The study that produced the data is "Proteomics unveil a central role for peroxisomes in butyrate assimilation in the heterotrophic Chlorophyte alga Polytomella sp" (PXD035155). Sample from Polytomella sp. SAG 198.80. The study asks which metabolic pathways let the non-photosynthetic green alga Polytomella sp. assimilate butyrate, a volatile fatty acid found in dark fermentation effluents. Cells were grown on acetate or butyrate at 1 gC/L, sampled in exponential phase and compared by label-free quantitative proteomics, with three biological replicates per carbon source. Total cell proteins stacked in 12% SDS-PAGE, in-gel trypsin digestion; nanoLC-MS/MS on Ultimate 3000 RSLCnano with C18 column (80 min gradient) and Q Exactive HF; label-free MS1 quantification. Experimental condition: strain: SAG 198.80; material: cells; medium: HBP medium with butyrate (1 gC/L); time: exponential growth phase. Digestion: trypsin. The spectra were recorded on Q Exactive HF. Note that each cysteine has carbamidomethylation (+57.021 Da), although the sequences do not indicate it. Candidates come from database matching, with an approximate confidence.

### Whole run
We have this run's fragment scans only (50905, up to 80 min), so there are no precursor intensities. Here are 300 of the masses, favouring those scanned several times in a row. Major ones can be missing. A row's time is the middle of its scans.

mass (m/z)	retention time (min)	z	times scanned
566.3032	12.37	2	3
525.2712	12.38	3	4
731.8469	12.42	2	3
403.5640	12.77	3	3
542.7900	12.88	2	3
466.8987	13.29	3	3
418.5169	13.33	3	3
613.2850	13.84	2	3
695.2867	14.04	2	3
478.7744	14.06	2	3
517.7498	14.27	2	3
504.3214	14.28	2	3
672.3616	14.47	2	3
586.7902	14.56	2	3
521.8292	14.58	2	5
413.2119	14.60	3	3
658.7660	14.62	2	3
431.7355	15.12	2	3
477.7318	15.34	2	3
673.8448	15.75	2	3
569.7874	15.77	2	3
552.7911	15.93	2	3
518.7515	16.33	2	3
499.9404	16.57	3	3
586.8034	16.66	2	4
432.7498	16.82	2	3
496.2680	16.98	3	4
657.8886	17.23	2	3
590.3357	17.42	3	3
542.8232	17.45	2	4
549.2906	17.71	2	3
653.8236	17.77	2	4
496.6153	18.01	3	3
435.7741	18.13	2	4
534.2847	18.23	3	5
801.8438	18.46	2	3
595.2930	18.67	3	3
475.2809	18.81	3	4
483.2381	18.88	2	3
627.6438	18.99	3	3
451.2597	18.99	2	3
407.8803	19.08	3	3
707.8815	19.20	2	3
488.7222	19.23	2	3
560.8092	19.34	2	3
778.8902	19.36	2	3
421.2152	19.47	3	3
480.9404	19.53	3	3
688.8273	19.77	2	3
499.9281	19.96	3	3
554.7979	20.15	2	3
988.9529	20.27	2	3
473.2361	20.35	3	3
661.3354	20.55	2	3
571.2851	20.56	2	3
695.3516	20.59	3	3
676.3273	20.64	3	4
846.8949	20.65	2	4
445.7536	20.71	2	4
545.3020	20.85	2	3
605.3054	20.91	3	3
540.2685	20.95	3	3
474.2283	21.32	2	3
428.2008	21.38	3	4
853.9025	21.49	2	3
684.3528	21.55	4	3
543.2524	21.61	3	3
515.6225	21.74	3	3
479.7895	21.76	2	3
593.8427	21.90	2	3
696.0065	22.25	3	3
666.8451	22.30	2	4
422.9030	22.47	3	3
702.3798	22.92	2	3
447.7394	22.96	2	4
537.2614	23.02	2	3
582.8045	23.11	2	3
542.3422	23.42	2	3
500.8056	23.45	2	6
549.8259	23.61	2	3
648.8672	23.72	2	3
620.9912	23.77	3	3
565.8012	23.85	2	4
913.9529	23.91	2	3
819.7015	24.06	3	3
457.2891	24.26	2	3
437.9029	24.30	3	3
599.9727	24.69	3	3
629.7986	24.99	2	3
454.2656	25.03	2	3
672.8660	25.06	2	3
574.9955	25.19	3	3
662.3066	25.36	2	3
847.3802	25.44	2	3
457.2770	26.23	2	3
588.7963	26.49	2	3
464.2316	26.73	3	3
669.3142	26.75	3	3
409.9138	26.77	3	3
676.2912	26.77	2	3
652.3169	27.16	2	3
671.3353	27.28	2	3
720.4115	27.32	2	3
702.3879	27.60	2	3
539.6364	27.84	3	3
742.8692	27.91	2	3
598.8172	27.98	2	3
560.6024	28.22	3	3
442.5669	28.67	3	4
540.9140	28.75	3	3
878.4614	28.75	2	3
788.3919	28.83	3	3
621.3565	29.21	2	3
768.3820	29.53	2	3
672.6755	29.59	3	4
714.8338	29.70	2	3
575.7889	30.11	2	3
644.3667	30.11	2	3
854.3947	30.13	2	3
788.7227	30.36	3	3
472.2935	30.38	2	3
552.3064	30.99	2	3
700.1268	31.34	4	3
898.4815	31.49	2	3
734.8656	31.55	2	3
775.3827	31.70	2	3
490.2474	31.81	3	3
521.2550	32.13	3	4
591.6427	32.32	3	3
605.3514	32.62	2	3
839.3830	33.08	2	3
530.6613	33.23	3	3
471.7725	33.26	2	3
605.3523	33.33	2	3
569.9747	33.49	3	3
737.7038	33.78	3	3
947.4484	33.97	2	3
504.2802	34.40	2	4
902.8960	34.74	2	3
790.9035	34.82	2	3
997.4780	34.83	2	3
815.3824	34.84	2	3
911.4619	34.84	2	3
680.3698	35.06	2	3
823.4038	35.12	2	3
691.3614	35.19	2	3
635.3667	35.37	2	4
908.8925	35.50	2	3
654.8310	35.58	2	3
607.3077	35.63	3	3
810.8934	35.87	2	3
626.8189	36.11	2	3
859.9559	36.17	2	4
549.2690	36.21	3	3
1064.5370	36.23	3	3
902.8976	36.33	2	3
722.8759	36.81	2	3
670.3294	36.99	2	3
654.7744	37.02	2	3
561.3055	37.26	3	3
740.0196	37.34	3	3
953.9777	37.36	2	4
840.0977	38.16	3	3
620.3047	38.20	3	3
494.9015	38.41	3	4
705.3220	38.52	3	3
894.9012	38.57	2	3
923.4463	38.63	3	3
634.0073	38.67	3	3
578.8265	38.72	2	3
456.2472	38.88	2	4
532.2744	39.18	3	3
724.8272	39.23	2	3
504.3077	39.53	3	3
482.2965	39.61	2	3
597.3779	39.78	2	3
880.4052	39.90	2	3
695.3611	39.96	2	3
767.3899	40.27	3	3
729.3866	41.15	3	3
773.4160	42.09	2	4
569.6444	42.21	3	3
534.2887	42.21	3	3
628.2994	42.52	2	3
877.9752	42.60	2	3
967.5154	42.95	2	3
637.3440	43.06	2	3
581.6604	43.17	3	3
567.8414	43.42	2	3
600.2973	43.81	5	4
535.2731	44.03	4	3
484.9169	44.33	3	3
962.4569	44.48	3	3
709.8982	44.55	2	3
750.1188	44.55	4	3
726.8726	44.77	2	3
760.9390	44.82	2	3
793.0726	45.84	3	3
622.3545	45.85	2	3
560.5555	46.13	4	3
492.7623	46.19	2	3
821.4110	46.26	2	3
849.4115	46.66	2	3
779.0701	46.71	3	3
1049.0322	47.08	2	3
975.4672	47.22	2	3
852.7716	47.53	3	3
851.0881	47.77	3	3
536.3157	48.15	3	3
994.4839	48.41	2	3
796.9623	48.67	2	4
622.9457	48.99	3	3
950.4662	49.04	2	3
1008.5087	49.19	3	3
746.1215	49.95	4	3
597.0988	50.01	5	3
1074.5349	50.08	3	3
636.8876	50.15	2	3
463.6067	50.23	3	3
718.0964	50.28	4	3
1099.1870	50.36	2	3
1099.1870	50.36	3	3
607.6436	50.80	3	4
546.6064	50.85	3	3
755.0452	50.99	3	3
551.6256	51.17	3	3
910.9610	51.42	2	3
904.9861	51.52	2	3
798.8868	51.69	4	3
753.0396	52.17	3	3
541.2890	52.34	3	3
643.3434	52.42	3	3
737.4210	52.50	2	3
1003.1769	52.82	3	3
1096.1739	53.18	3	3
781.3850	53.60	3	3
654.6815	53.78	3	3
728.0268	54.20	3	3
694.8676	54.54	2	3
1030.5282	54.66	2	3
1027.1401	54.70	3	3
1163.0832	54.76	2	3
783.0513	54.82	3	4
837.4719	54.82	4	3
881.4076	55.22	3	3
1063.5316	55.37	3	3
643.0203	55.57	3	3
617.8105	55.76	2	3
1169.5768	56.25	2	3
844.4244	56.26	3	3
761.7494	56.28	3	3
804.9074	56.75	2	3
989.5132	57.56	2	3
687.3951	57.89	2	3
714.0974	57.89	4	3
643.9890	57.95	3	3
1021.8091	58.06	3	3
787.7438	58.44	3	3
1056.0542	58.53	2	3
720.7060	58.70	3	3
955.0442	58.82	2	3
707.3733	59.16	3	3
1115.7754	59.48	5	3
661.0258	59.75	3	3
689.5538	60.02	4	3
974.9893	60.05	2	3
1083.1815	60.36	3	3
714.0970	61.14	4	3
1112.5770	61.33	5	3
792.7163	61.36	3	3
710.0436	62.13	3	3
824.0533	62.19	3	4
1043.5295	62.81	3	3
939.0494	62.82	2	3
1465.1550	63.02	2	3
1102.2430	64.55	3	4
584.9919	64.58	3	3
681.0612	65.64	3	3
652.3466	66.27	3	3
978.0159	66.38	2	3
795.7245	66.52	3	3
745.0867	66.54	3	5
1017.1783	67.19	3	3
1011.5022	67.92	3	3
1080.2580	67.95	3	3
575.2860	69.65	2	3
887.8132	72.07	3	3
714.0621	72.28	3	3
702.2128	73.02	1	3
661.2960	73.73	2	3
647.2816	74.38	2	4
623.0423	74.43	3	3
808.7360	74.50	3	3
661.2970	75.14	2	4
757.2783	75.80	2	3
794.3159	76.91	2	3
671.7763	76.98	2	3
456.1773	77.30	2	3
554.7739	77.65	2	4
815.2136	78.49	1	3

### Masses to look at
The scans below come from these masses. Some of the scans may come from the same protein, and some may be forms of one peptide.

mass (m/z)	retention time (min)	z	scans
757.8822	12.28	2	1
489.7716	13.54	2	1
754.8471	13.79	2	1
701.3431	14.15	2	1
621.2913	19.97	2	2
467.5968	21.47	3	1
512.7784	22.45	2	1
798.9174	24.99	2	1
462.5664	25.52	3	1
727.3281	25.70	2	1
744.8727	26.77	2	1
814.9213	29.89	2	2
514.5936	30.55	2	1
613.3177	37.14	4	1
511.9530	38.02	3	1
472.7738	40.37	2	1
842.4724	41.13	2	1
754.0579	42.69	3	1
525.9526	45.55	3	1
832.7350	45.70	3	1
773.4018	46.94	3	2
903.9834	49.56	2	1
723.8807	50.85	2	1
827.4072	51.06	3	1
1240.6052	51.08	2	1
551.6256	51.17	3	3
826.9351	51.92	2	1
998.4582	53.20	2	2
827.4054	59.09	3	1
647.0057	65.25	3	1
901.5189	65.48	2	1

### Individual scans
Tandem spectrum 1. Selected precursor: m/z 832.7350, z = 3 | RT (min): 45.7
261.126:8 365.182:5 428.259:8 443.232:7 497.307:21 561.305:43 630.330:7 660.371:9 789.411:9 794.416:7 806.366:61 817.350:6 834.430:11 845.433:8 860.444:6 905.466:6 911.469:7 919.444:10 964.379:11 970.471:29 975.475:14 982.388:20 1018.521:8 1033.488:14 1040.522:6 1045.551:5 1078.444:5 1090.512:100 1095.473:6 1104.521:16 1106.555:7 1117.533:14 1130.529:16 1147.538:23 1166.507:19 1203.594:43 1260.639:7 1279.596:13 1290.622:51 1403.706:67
Interpreted peaks: y3 +M[Oxidation]AK at 365.182, y5 +PV at 561.305, y6 +V at 660.371, y7 +E at 789.411, y8 +A at 860.444, y9 +D at 975.475, y10 +E at 1104.521, b10 at 982.388, b11 +L at 1095.473, b12 +A at 1166.507, b13 +L at 1279.596, y5-CH4SO at 497.307, y10-CH4SO at 1040.522, b9-H2O at 817.350, b10-H2O at 964.379, b11-NH3 at 1078.444, int. VPVM[Oxidation] at 443.232
Best match: FGDTAANTGM[Oxidation]LALLEDAEVPVM[Oxidation]AK (strong, 90%)
From: Mitochondrial carrier protein (PPAR00522_LOCUS7748, A0A7S0UTU9, Polytomella parva)

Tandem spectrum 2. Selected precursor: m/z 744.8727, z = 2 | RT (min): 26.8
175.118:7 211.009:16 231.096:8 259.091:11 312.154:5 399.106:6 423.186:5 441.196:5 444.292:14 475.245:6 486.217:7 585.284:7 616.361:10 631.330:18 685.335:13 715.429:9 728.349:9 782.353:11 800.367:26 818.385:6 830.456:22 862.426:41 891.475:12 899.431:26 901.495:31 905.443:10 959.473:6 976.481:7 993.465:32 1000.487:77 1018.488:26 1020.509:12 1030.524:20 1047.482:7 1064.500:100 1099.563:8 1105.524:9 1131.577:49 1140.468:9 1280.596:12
Interpreted peaks: y6 at 616.361, y7 +V at 715.429, y8 +D at 830.456, y9 +A at 901.495, y10 +E at 1030.524, y11 +T at 1131.577, b2 +EE at 259.091, b4-H2O at 441.196, a2 at 231.096
Best match: EEVTEADVAEVVAK (very strong, 99%)
From: Uncharacterized protein (PPAR00522_LOCUS10826, A0A7S0UX72, Polytomella parva)

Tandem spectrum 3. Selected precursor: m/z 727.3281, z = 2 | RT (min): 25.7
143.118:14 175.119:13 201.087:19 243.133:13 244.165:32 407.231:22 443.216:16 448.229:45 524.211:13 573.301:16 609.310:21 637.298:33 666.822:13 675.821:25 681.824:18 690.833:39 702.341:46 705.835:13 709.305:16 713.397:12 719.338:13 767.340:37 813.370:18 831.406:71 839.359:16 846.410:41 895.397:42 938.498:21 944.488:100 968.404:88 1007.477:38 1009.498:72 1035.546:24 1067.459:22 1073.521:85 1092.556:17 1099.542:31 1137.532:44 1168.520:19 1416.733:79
Interpreted peaks: no assignments
Best match: unassigned

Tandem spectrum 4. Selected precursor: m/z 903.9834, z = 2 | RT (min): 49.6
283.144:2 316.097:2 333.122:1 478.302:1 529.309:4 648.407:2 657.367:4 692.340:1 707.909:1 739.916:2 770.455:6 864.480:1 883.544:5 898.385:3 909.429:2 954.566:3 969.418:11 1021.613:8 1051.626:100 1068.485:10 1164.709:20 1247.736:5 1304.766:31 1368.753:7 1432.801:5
Interpreted peaks: y5 at 529.309, y6 +Q at 657.367, y7 +L at 770.455, y8 +L at 883.544, y9 +A at 954.566, y10 +P at 1051.626, y11 +L at 1164.709, y13 +GM[Oxidation] at 1368.753, y13-CH4SO at 1304.766, y14-H2O(2+) at 739.916, b6-CH4SO at 692.340, a2 at 283.144, int. QGM[Oxidation] at 333.122
Best match: FYQGM[Oxidation]LPALLQGPLSR (very strong, 99%)
From: Mitochondrial carrier protein (PPAR00522_LOCUS7748, A0A7S0UTU9, Polytomella parva)

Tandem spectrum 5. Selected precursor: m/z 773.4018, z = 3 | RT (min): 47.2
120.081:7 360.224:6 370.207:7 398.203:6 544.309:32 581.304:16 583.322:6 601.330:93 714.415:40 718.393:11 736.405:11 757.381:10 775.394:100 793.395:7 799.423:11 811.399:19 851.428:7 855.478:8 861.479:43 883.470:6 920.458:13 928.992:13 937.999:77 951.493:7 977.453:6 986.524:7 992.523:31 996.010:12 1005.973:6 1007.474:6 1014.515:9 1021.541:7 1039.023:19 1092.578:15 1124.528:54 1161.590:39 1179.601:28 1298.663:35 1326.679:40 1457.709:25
Interpreted peaks: y4 at 360.224, y6 +PS at 544.309, y7 +G at 601.330, y8 +L at 714.415, y9 +F at 861.479, y10 +M at 992.523, y18(2+) at 937.999, y20(2+) +SD at 1039.023, b8 at 811.399, b10 +PI at 1021.541, b11 +A at 1092.578, b12 +S at 1179.601, b13 +F at 1326.679, b14 +M at 1457.709, y7-H2O at 583.322, y18-H2O(2+) at 928.992, b8-H2O at 793.395, b12-H2O at 1161.590, b12-H2O(2+) at 581.304, int. PSGVG at 398.203, immonium F at 120.081
Best match: AGLSDPNRPIASFMFLGPSGVGK (very strong, 99%)
From: Uncharacterized protein (PPAR00522_LOCUS10826, A0A7S0UX72, Polytomella parva)

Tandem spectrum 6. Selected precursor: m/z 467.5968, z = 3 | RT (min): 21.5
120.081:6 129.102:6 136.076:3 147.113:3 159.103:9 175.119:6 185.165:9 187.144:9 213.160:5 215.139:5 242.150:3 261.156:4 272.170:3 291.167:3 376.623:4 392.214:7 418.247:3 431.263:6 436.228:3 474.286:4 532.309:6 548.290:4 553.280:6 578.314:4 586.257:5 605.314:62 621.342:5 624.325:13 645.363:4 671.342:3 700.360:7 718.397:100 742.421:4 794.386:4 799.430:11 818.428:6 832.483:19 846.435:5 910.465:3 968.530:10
Interpreted peaks: y1 +K at 147.113, y2 +N at 261.156, y4 +GL at 431.263, y5 +T at 532.309, y8 +EGQ at 846.435, b2 +TI at 215.139, y1-H2O at 129.102, y7-NH3 at 700.360, a2 at 187.144
Best match: TILQVEGQTGLNK (strong, 90%)
From: Mitochondrial carrier protein (PPAR00522_LOCUS7748, A0A7S0UTU9, Polytomella parva)

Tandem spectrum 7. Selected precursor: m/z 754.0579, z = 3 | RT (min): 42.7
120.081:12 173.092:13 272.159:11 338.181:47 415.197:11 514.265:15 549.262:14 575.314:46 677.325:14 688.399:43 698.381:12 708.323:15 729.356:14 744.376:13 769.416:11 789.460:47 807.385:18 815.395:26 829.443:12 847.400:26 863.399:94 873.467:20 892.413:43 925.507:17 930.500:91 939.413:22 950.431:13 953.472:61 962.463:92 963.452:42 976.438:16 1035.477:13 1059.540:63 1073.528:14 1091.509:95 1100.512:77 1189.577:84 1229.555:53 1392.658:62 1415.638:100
Interpreted peaks: y5 at 575.314, y6 +L at 688.399, y8 +GQ at 873.467, y9 +G at 930.500, y10 +E at 1059.540, y13 +GFE at 1392.658, y18(2+) at 953.472, b8 at 769.416, b10 +VG at 925.507, y16-H2O(2+) at 847.400, int. PPGY at 415.197, int. PPGYV at 514.265, immonium F at 120.081
Best match: LIGAPPGYVGFEEGGQLTEAVR (strong, 90%)
From: Uncharacterized protein (PPAR00522_LOCUS10826, A0A7S0UX72, Polytomella parva)
Probable co-eluting peptide: TAVLTM[Oxidation]DVWEHAYYIDYR (3+), giving b2 at 173.092, b3 at 272.159, y2 at 338.181, y5 at 729.356, y6 at 892.413, y7 at 963.452, y8 at 1100.512, y9 at 1229.555, y10 at 1415.638

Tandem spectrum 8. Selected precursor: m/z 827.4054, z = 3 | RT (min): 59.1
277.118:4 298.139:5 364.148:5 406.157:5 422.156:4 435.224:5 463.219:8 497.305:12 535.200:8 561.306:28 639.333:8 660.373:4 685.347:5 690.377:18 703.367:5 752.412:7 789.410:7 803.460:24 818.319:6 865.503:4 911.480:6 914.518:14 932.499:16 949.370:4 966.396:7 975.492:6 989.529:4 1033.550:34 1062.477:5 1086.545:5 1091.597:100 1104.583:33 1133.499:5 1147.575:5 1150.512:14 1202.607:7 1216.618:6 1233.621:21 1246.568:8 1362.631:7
Relative to scan 1, the neutral mass is about 15.99 Da lighter. Shared peaks include that scan's y5, y6, y7 and y9. Shifted by that mass: that scan's b10 to 966.396, b12 to 1150.512.
Interpreted peaks: y5 at 561.306, y6 +V at 660.373, y7 +E at 789.410, y9 +DA at 975.492, b10 at 966.396, b12 +LA at 1150.512, y5-CH4SO at 497.305, y9-CH4SO at 911.480, b9-NH3 at 818.319, b10-NH3 at 949.370, b12-NH3 at 1133.499, b13-NH3 at 1246.568
Best match: FGDTAANTGMLALLEDAEVPVM[Oxidation]AK (strong, 90%)
From: Mitochondrial carrier protein (PPAR00522_LOCUS7748, A0A7S0UTU9, Polytomella parva)

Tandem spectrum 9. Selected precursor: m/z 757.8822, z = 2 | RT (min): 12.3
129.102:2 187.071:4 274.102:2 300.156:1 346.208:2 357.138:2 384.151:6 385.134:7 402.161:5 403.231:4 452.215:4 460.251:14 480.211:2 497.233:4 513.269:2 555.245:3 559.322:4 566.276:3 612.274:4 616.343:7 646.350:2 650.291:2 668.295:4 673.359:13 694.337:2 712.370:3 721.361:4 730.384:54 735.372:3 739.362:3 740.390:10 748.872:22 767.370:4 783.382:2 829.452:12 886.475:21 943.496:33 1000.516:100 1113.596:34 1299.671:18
Interpreted peaks: y4 at 346.208, y5 +G at 403.231, y6 +G at 460.251, y7 +V at 559.322, y8 +G at 616.343, y9 +G at 673.359, y10 +G at 730.384, y11 +V at 829.452, y12 +G at 886.475, y13 +G at 943.496, y14 +G at 1000.516, y15 +L at 1113.596, y17 +GE at 1299.671, b4 at 402.161, y1-H2O at 129.102, b4-H2O at 384.151, b4-NH3 at 385.134, b5-H2O at 497.233, b6-NH3 at 555.245, b8-H2O at 668.295, b9-H2O at 767.370, prec-H2O(2+) at 748.872, int. GE at 187.071, int. SGE at 274.102, int. GEL at 300.156
Best match: QSGELGGGVGGGVGGGAAK (very strong, 99%)
From: Uncharacterized protein (PPAR00522_LOCUS10826, A0A7S0UX72, Polytomella parva)

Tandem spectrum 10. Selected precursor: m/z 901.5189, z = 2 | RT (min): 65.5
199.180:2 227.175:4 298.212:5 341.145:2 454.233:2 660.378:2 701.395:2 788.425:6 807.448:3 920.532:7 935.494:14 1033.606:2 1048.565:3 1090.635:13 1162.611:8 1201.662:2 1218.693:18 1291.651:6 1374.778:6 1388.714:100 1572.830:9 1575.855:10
Interpreted peaks: y5 at 660.378, y6 +F at 807.448, y7 +L at 920.532, y8 +I at 1033.606, y9 +G at 1090.635, y10 +Q at 1218.693, y12 +GV at 1374.778, y14 +SN at 1575.855, y14(2+) at 788.425, b2 +II at 227.175, y10-NH3 at 1201.662, a2 at 199.180
Best match: IISNGVQGILFSVLWR (very strong, 99%)
From: Mitochondrial carrier protein (PPAR00522_LOCUS7748, A0A7S0UTU9, Polytomella parva)
Probable co-eluting peptide: IIALPENIFSALLNDR (2+), giving b3 at 298.212, y6 at 701.395, y8 at 935.494, y10 at 1162.611, y11 at 1291.651, y12 at 1388.714, y14 at 1572.830

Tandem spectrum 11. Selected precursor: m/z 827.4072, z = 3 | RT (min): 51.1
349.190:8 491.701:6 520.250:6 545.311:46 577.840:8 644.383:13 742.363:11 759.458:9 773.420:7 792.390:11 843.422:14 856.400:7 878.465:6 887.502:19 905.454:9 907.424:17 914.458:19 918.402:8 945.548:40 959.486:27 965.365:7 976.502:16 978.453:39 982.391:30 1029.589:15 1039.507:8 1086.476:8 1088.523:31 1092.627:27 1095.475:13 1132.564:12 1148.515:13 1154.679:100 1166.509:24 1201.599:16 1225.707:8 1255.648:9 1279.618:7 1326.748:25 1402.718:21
Compared with scan 1, the neutral mass is about 15.98 Da lighter. Recurring here: that scan's b10, b11 and b12. Shifted by that mass: scan 1's y3 to 349.190, y5 to 545.311, y6 to 644.383, y7 to 773.420, y9 to 959.486.
Interpreted peaks: y3 +MAK at 349.190, y5 +PV at 545.311, y6 +V at 644.383, y7 +E at 773.420, y9 +DA at 959.486, y10 +E at 1088.523, y11 +L at 1201.599, b10 at 982.391, b11 +L at 1095.475, b12 +A at 1166.509, y16-NH3(2+) at 843.422, b10-NH3 at 965.365, b12-H2O at 1148.515
Best match: FGDTAANTGM[Oxidation]LALLEDAEVPVMAK (strong, 90%)
From: Mitochondrial carrier protein (PPAR00522_LOCUS7748, A0A7S0UTU9, Polytomella parva)

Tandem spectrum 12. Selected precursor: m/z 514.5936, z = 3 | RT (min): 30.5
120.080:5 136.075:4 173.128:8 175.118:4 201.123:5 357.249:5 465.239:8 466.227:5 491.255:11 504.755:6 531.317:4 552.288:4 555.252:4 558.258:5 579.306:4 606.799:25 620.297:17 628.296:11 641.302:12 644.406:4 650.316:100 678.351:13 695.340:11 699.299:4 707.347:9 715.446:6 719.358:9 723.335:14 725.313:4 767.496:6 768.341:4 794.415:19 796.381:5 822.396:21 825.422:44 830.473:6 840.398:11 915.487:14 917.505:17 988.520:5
Interpreted peaks: no assignments
Best match: unidentified

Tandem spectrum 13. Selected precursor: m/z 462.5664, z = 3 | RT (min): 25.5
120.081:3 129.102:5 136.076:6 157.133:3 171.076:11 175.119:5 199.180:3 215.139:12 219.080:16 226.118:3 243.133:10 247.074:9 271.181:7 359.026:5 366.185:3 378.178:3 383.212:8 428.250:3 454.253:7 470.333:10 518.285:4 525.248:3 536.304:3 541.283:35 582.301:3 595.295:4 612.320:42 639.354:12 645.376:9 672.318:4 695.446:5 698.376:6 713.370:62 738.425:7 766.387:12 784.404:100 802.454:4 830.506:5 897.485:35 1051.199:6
Interpreted peaks: y1 +R at 175.119, y3 +HA at 383.212, y4 +A at 454.253, y5 +S at 541.283, y6 +A at 612.320, y7 +T at 713.370, y8 +A at 784.404, y9 +I at 897.485, b2 +DM at 247.074, y3-NH3 at 366.185, y6-NH3 at 595.295, y8-H2O at 766.387, a2 at 219.080, int. LE-CO at 215.139, int. LE at 243.133
Best match: DMLEIATASAHAR (very strong, 99%)
From: Uncharacterized protein (PPAR00522_LOCUS10826, A0A7S0UX72, Polytomella parva)

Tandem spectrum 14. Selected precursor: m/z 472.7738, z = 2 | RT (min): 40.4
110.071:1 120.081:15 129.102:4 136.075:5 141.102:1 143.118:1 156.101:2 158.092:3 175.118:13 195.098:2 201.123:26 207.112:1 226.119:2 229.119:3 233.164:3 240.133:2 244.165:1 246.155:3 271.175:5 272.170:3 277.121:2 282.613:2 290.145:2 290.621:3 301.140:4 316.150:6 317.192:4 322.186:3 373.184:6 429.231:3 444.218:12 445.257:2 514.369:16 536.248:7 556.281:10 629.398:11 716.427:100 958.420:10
Interpreted peaks: y1 +R at 175.118, y4 +LIL at 514.369, y5 +D at 629.398, y6 +S at 716.427, b2 +DI at 229.119, b3 +S at 316.150, y1-NH3 at 158.092, y2-NH3 at 271.175, a2 at 201.123, int. ISDL at 429.231
Best match: DISDLILR (strong, 95%)
From: R3H domain-containing protein (PPAR00522_LOCUS5020, A0A7S0YCG1, Polytomella parva)

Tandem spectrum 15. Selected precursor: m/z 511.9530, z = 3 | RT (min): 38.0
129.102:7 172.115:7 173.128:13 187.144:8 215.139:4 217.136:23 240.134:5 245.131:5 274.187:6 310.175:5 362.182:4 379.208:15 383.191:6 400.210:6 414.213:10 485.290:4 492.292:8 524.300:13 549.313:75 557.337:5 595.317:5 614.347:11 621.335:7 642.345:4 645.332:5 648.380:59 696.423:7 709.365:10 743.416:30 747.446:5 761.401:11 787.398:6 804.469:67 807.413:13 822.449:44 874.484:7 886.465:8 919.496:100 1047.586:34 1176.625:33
Interpreted peaks: y3 +FGR at 379.208, y4 +L at 492.292, y5 +G at 549.313, y6 +V at 648.380, y7 +V at 747.446, y8 +G at 804.469, y9 +D at 919.496, y10 +K at 1047.586, y10(2+) at 524.300, y11 +E at 1176.625, b2 +MI at 245.131, b7 at 787.398, b8 +V at 886.465, y3-NH3 at 362.182, a2 at 217.136
Best match: MIIEKDGVVGLFGR (very strong, 99%)
From: Mitochondrial carrier protein (PPAR00522_LOCUS7748, A0A7S0UTU9, Polytomella parva)

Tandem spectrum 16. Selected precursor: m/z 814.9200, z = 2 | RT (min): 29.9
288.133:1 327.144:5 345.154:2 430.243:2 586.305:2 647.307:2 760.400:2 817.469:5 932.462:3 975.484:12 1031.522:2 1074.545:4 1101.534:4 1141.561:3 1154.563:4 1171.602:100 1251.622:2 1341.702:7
Interpreted peaks: y5 at 647.307, y6 +L at 760.400, y8 +SQ at 975.484, y9 +V at 1074.545, y10 +P at 1171.602, y10(2+) at 586.305, y12 +GI at 1341.702, b2 +WT at 288.133, b3 +G at 345.154, y10-NH3 at 1154.563, b3-H2O at 327.144
Best match: WTGIPVSQLQQSER (very strong, 99%)
From: Uncharacterized protein (PPAR00522_LOCUS10826, A0A7S0UX72, Polytomella parva)

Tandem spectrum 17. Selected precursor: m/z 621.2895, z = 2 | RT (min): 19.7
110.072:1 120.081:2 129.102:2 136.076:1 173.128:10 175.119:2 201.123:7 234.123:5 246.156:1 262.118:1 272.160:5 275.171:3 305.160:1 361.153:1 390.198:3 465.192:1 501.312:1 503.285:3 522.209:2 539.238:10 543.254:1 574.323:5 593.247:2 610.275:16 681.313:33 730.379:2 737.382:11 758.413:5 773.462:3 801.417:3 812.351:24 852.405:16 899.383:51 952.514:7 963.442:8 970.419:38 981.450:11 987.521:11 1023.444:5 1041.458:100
Interpreted peaks: y1 +R at 175.119, y4 +GCF at 539.238, y5 +A at 610.275, y6 +A at 681.313, y7 +M at 812.351, y8 +S at 899.383, y9 +A at 970.419, y10 +A at 1041.458, b2 +TV at 201.123, b3 +A at 272.160, y2-NH3 at 305.160, y3-NH3 at 465.192, y4-NH3 at 522.209, y5-NH3 at 593.247, y10-H2O at 1023.444, b6-H2O at 543.254, a2 at 173.128, int. AASM at 361.153, immonium F at 120.081
Best match: TVAASMAAGCFR (very strong, 99%)
From: Mitochondrial carrier protein (PPAR00522_LOCUS7748, A0A7S0UTU9, Polytomella parva)

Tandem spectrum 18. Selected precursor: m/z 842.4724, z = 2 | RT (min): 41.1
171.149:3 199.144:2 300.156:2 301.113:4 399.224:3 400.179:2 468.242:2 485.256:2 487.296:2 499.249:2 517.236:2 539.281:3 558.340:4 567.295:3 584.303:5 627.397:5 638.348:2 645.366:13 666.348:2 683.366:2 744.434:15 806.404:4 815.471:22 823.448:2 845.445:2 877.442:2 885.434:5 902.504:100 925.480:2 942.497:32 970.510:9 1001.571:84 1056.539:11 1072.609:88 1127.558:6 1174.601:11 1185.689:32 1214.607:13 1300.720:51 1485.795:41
Interpreted peaks: y4 at 487.296, y5 +A at 558.340, y6 +S at 645.366, y7 +V at 744.434, y8 +A at 815.471, y9 +S at 902.504, y10 +V at 1001.571, y11 +A at 1072.609, y12 +L at 1185.689, y13 +D at 1300.720, y15 +GQ at 1485.795, b2 +VV at 199.144, b5 +GQD at 499.249, b7 +LA at 683.366, b7-NH3 at 666.348, a2 at 171.149, int. DLA at 300.156, int. GQD at 301.113, int. DLAV at 399.224, int. VGQD at 400.179
Best match: VVGQDLAVSAVSAAIQR (very strong, 99%)
From: Uncharacterized protein (PPAR00522_LOCUS10826, A0A7S0UX72, Polytomella parva)

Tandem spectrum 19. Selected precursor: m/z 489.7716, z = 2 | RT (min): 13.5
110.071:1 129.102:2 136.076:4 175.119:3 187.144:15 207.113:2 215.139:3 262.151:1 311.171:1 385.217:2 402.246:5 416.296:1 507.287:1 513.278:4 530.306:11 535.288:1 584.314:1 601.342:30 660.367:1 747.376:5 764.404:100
Interpreted peaks: y1 +R at 175.119, y4 +GGI at 402.246, y5 +Q at 530.306, y6 +A at 601.342, y7 +Y at 764.404, b2 +TL at 215.139, y4-NH3 at 385.217, y5-NH3 at 513.278, y6-NH3 at 584.314, y7-NH3 at 747.376, a2 at 187.144, immonium Y at 136.076
Best match: TLYAQGGIR (very strong, 99%)
From: Mitochondrial carrier protein (PPAR00522_LOCUS7748, A0A7S0UTU9, Polytomella parva)

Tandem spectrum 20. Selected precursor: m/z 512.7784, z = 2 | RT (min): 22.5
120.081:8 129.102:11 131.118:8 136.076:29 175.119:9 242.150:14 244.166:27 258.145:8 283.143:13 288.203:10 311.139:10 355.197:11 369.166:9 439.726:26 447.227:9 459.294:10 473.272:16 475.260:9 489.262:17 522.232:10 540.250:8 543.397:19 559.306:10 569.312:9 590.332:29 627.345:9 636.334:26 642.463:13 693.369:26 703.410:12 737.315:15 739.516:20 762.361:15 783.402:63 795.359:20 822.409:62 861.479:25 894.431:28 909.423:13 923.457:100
Interpreted peaks: y4 at 459.294, y5 +M at 590.332, y6 +L at 703.410, y8 +GT at 861.479, y1-H2O at 129.102, y2-NH3 at 258.145, immonium Y at 136.076
Best match: YGTLMALQK (strong, 90%)
From: Uncharacterized protein (PPAR00522_LOCUS10826, A0A7S0UX72, Polytomella parva)

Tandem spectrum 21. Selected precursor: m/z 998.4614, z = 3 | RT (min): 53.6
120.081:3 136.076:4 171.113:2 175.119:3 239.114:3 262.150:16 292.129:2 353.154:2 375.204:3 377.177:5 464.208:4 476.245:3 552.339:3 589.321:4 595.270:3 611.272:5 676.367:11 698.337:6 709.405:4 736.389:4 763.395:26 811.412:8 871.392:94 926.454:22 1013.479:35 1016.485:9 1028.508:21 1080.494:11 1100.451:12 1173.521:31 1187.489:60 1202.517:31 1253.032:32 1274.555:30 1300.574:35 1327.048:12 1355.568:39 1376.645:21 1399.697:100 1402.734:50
Interpreted peaks: y1 +R at 175.119, y3 +SD at 377.177, y4 +S at 464.208, y5 +F at 611.272, y7 +PY at 871.392, y9 +ND at 1100.451, y10 +S at 1187.489, y11 +I at 1300.574, b7 at 698.337, b8 +L at 811.412, int. YGA at 292.129, int. AYQI at 476.245, immonium F at 120.081, immonium Y at 136.076
Best match: LDGSDPLLLEGYGAYQISNDPYFSSDR isolated at M+1 (moderate, 70%); alternatively LDGSDPLLLEGYGAYQ[Deamidated]ISNDPYFSSDR (very weak, 15%)
The extra dalton could be deamidation or an isotope peak.
From: Prolyl endopeptidase (PPAR00522_LOCUS1010, A0A7S0Y9S1, Polytomella parva)

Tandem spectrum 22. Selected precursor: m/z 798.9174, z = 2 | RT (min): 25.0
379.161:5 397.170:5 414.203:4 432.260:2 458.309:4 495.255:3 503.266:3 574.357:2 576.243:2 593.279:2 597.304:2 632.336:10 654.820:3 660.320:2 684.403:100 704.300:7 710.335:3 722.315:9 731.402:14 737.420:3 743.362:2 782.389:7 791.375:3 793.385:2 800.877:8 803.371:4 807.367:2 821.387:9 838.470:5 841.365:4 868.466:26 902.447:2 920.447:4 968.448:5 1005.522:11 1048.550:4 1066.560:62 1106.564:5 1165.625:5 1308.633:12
Interpreted peaks: y5 at 574.357, y6 +Y at 737.420, y7 +T at 838.470, y9 +PM at 1066.560, y10 +V at 1165.625, y9-H2O at 1048.550, b4-H2O at 414.203, int. PMTYTQ at 722.315
Best match: QTTTVPMTYTQVVK (strong, 90%)
From: Mitochondrial carrier protein (PPAR00522_LOCUS7748, A0A7S0UTU9, Polytomella parva)

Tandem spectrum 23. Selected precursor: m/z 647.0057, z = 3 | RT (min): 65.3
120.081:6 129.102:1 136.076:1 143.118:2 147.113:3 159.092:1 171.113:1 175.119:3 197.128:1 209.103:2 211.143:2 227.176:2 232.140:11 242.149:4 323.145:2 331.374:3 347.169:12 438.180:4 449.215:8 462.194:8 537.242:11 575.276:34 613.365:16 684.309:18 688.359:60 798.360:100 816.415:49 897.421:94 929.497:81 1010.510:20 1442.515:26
Interpreted peaks: y1 +R at 175.119, y2 +G at 232.140, y3 +D at 347.169, y4 +D at 462.194, y5 +L at 575.276, y6 +I at 688.359, y7 +Q at 816.415, y8 +L at 929.497, b2 +AH at 209.103, b3 +N at 323.145, b4 +D at 438.180, b5 +V at 537.242, b6 +F at 684.309, b7 +N at 798.360, b8 +V at 897.421, b8(2+) at 449.215, b9 +L at 1010.510, int. LL at 227.176, int. LQ at 242.149, immonium F at 120.081
Best match: AHNDVFNVLLQILDDGR (very strong, 99%)
From: Uncharacterized protein (PPAR00522_LOCUS10826, A0A7S0UX72, Polytomella parva)

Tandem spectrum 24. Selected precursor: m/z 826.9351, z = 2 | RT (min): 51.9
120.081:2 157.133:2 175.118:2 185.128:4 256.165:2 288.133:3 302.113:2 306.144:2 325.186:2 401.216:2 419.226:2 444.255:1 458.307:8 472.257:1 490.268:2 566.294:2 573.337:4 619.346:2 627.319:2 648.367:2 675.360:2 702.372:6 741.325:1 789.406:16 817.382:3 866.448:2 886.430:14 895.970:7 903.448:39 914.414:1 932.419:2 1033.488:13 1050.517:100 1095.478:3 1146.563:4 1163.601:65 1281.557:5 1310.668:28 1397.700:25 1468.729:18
Interpreted peaks: y1 +R at 175.118, y4 +AIV at 458.307, y5 +D at 573.337, y6 +E at 702.372, y7 +S at 789.406, y8 +N at 903.448, y9 +F at 1050.517, y10 +L at 1163.601, y11 +F at 1310.668, y12 +S at 1397.700, y13 +A at 1468.729, b2 +AL at 185.128, b3 +A at 256.165, b5 +SF at 490.268, y8-NH3 at 886.430, y9-NH3 at 1033.488, b4-H2O at 325.186, b5-H2O at 472.257, a2 at 157.133, int. ASF-H2O at 288.133, int. ASF at 306.144, int. LASF at 419.226, immonium F at 120.081
Best match: ALASFLFNSEDAIVR (very strong, 99%)
From: Uncharacterized protein (PPAR00522_LOCUS10826, A0A7S0UX72, Polytomella parva)
Probable co-eluting peptide: GDEASDVLNFVLKDEATNTWYDNHGTNFK (4+), giving y5 at 566.294, y8 at 932.419, y9 at 1095.478, y10 at 1281.557

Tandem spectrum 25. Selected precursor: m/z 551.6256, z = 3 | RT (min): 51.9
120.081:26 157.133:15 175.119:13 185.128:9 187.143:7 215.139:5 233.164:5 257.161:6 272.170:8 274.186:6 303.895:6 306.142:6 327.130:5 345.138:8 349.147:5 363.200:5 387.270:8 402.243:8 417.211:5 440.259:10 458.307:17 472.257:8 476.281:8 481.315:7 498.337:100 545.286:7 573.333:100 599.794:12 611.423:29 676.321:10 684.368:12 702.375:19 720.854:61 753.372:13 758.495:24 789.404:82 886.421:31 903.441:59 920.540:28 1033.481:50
Same neutral mass as scan 24, in a different charge state and at about the same time. The peaks in common include scan 24's b2, y1, y4, y5, y6, y7 and y8.
Interpreted peaks: y1 +R at 175.119, y2 +V at 274.186, y3 +I at 387.270, y4 +A at 458.307, y5 +D at 573.333, y6 +E at 702.375, y7 +S at 789.404, y8 +N at 903.441, b2 +AL at 185.128, y2-NH3 at 257.161, y6-H2O at 684.368, y8-NH3 at 886.421, y9-NH3 at 1033.481, b5-H2O at 472.257, a2 at 157.133, int. ASF at 306.142, int. FNS at 349.147, immonium F at 120.081
Best match: ALASFLFNSEDAIVR (very strong, 99%)
From: Uncharacterized protein (PPAR00522_LOCUS10826, A0A7S0UX72, Polytomella parva)

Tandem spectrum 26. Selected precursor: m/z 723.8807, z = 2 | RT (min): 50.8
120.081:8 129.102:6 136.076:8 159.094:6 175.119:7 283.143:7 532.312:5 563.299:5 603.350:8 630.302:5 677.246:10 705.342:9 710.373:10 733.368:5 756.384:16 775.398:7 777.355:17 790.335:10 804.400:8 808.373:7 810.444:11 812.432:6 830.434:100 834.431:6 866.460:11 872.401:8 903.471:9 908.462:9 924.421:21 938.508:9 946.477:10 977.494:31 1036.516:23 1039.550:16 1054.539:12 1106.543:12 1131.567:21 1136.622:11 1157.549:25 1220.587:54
Interpreted peaks: y1 +R at 175.119, y7 at 830.434, y8 +F at 977.494, y9 +E at 1106.543, y10 +N at 1220.587, immonium F at 120.081, immonium W at 159.094
Best match: IINEFPMAAWVR (very strong, 99%)
From: R3H domain-containing protein (PPAR00522_LOCUS5020, A0A7S0YCG1, Polytomella parva)

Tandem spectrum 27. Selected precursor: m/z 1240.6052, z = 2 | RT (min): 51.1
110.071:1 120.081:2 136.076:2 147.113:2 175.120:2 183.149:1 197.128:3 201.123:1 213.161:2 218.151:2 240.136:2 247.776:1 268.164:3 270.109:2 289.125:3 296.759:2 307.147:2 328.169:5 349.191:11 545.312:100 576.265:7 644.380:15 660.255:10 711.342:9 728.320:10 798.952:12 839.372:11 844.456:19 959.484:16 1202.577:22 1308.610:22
Same neutral mass as scan 11, in a different charge state and at about the same time. Shared peaks include scan 11's y3, y5, y6 and y9.
Interpreted peaks: y1 +K at 147.113, y2 +A at 218.151, y3 +M at 349.191, y5 +PV at 545.312, y6 +V at 644.380, y8 +AE at 844.456, y9 +D at 959.484, y2-NH3 at 201.123, b7-NH3 at 660.255, int. VP at 197.128, int. PVM at 328.169, immonium F at 120.081
Best match: FGDTAANTGM[Oxidation]LALLEDAEVPVMAK (strong, 90%)
From: Mitochondrial carrier protein (PPAR00522_LOCUS7748, A0A7S0UTU9, Polytomella parva)

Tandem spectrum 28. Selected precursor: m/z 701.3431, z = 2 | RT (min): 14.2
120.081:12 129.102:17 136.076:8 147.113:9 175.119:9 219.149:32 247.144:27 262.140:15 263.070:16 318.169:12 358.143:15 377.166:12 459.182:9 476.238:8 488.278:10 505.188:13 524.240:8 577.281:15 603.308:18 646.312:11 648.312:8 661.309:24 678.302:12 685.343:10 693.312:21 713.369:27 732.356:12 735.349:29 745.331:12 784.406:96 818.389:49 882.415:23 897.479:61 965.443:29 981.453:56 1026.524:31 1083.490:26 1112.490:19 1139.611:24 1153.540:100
Against scan 13, this peptide measures about 15.99 Da heavier. Shared peaks include that scan's y1, y7, y8 and y9. Shifted by that mass: scan 13's b2 to 263.070.
Interpreted peaks: y1 +R at 175.119, y7 at 713.369, y8 +A at 784.406, y9 +I at 897.479, y10 +E at 1026.524, y11 +L at 1139.611, b2 +DM[Oxidation] at 263.070, b4 +LE at 505.188, b3-H2O at 358.143
Best match: DM[Oxidation]LEIATASAHAR (very strong, 99%)
From: Uncharacterized protein (PPAR00522_LOCUS10826, A0A7S0UX72, Polytomella parva)

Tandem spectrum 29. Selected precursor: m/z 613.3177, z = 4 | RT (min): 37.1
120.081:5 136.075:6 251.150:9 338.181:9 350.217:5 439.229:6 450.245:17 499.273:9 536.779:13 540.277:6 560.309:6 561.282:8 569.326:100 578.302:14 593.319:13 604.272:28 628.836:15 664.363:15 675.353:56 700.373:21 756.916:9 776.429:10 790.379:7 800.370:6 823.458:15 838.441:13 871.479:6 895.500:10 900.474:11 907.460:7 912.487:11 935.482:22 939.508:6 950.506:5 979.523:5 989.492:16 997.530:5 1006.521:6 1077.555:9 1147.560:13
Interpreted peaks: y4 at 450.245, y5 +Q at 578.302, y6 +P at 675.353, y6(2+) at 338.181, y7 +D at 790.379, y17(2+) at 907.460, b2 +LH at 251.150, b3 +V at 350.217, b9 at 935.482, b10(2+) +H at 536.779, b11(2+) +L at 593.319, b12(2+) +A at 628.836, b13(2+) +A at 664.363, y5-NH3 at 561.282, immonium F at 120.081, immonium Y at 136.075
Best match: LHVTDAAVQHLAAIGYDPQFGAR (very strong, 99%)
From: Uncharacterized protein (PPAR00522_LOCUS10826, A0A7S0UX72, Polytomella parva)

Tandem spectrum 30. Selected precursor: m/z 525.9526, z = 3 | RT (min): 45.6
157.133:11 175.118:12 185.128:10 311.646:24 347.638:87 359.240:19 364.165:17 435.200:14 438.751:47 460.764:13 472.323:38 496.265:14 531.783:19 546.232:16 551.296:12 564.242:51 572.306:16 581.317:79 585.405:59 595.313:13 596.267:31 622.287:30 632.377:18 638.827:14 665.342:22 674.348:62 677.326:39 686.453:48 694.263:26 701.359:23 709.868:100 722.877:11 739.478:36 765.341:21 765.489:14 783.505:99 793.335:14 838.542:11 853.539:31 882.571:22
Interpreted peaks: no assignments
Best match: unknown

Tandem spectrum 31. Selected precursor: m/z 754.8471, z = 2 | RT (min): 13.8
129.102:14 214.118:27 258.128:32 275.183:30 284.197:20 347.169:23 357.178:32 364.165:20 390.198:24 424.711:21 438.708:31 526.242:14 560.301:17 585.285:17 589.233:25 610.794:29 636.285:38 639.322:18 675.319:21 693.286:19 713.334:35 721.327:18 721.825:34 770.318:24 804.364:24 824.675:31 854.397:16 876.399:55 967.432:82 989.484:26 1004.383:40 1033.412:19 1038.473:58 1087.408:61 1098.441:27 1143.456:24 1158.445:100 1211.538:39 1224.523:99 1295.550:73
Interpreted peaks: y3 +DQK at 390.198, y5 +AV at 560.301, y6 +D at 675.319, y7 +E at 804.364, y8 +Y at 967.432, y9 +A at 1038.473, y11 +GE at 1224.523, y12 +A at 1295.550, b3 +AAA at 214.118, y1-H2O at 129.102
Best match: AAAAGEAYEDAVDQK (very strong, 99%)
From: Uncharacterized protein (PPAR00522_LOCUS18757, A0A7S0VDG6, Polytomella parva)

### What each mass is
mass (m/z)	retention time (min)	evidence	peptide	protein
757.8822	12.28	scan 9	QSGELGGGVGGGVGGGAAK	Uncharacterized protein (A0A7S0UX72)
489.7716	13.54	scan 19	TLYAQGGIR	Mitochondrial carrier protein (A0A7S0UTU9)
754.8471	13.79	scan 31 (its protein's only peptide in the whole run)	AAAAGEAYEDAVDQK	Uncharacterized protein (A0A7S0VDG6) (rests on one peptide)
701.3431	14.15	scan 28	DM[Oxidation]LEIATASAHAR	Uncharacterized protein (A0A7S0UX72)
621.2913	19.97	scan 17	TVAASMAAGCFR	Mitochondrial carrier protein (A0A7S0UTU9)
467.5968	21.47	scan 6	TILQVEGQTGLNK	Mitochondrial carrier protein (A0A7S0UTU9)
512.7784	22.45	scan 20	YGTLMALQK	Uncharacterized protein (A0A7S0UX72)
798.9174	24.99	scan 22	QTTTVPMTYTQVVK	Mitochondrial carrier protein (A0A7S0UTU9)
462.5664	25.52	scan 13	DMLEIATASAHAR	Uncharacterized protein (A0A7S0UX72)
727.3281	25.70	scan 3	unlabelled	-
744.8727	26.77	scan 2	EEVTEADVAEVVAK	Uncharacterized protein (A0A7S0UX72)
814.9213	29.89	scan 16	WTGIPVSQLQQSER	Uncharacterized protein (A0A7S0UX72)
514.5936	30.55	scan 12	unlabelled	-
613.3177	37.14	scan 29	LHVTDAAVQHLAAIGYDPQFGAR	Uncharacterized protein (A0A7S0UX72)
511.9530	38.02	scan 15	MIIEKDGVVGLFGR	Mitochondrial carrier protein (A0A7S0UTU9)
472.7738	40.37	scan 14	DISDLILR	R3H domain-containing protein (A0A7S0YCG1)
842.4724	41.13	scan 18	VVGQDLAVSAVSAAIQR	Uncharacterized protein (A0A7S0UX72)
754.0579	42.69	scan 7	LIGAPPGYVGFEEGGQLTEAVR	Uncharacterized protein (A0A7S0UX72)
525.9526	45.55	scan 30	unlabelled	-
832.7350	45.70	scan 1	FGDTAANTGM[Oxidation]LALLEDAEVPVM[Oxidation]AK	Mitochondrial carrier protein (A0A7S0UTU9)
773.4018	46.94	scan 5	AGLSDPNRPIASFMFLGPSGVGK	Uncharacterized protein (A0A7S0UX72)
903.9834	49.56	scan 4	FYQGM[Oxidation]LPALLQGPLSR	Mitochondrial carrier protein (A0A7S0UTU9)
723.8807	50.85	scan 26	IINEFPMAAWVR	R3H domain-containing protein (A0A7S0YCG1)
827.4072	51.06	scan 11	FGDTAANTGM[Oxidation]LALLEDAEVPVMAK	Mitochondrial carrier protein (A0A7S0UTU9)
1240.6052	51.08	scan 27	FGDTAANTGM[Oxidation]LALLEDAEVPVMAK	Mitochondrial carrier protein (A0A7S0UTU9)
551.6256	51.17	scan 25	ALASFLFNSEDAIVR	Uncharacterized protein (A0A7S0UX72)
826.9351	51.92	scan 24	ALASFLFNSEDAIVR	Uncharacterized protein (A0A7S0UX72)
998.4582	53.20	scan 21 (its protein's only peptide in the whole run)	LDGSDPLLLEGYGAYQISNDPYFSSDR isolated at M+1 (uncertain)	Prolyl endopeptidase (A0A7S0Y9S1) (rests on one peptide)
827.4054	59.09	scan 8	FGDTAANTGMLALLEDAEVPVM[Oxidation]AK	Mitochondrial carrier protein (A0A7S0UTU9)
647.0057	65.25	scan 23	AHNDVFNVLLQILDDGR	Uncharacterized protein (A0A7S0UX72)
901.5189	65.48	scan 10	IISNGVQGILFSVLWR	Mitochondrial carrier protein (A0A7S0UTU9)

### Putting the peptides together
- Scans 1, 4, 6, 8, 10, 11, 15, 17, 19, 22 and 27: 8 peptides of Mitochondrial carrier protein (PPAR00522_LOCUS7748, A0A7S0UTU9, Polytomella parva). These scans cover residues 151-159, 161-212, 223-235, 316-343 and 349-364 of its 386 residues.
- Scans 2, 5, 7, 9, 13, 16, 18, 20, 23, 24, 25, 28 and 29: 11 peptides of Uncharacterized protein (PPAR00522_LOCUS10826, A0A7S0UX72, Polytomella parva). These scans cover residues 247-255, 307-334, 348-364, 367-389, 395-409, 424-445, 460-476, 502-514, 627-649 and 692-710 of its 806 residues.
- Scans 14 and 26: 2 peptides of R3H domain-containing protein (PPAR00522_LOCUS5020, A0A7S0YCG1, Polytomella parva). These scans cover residues 289-296 and 318-329 of its 465 residues.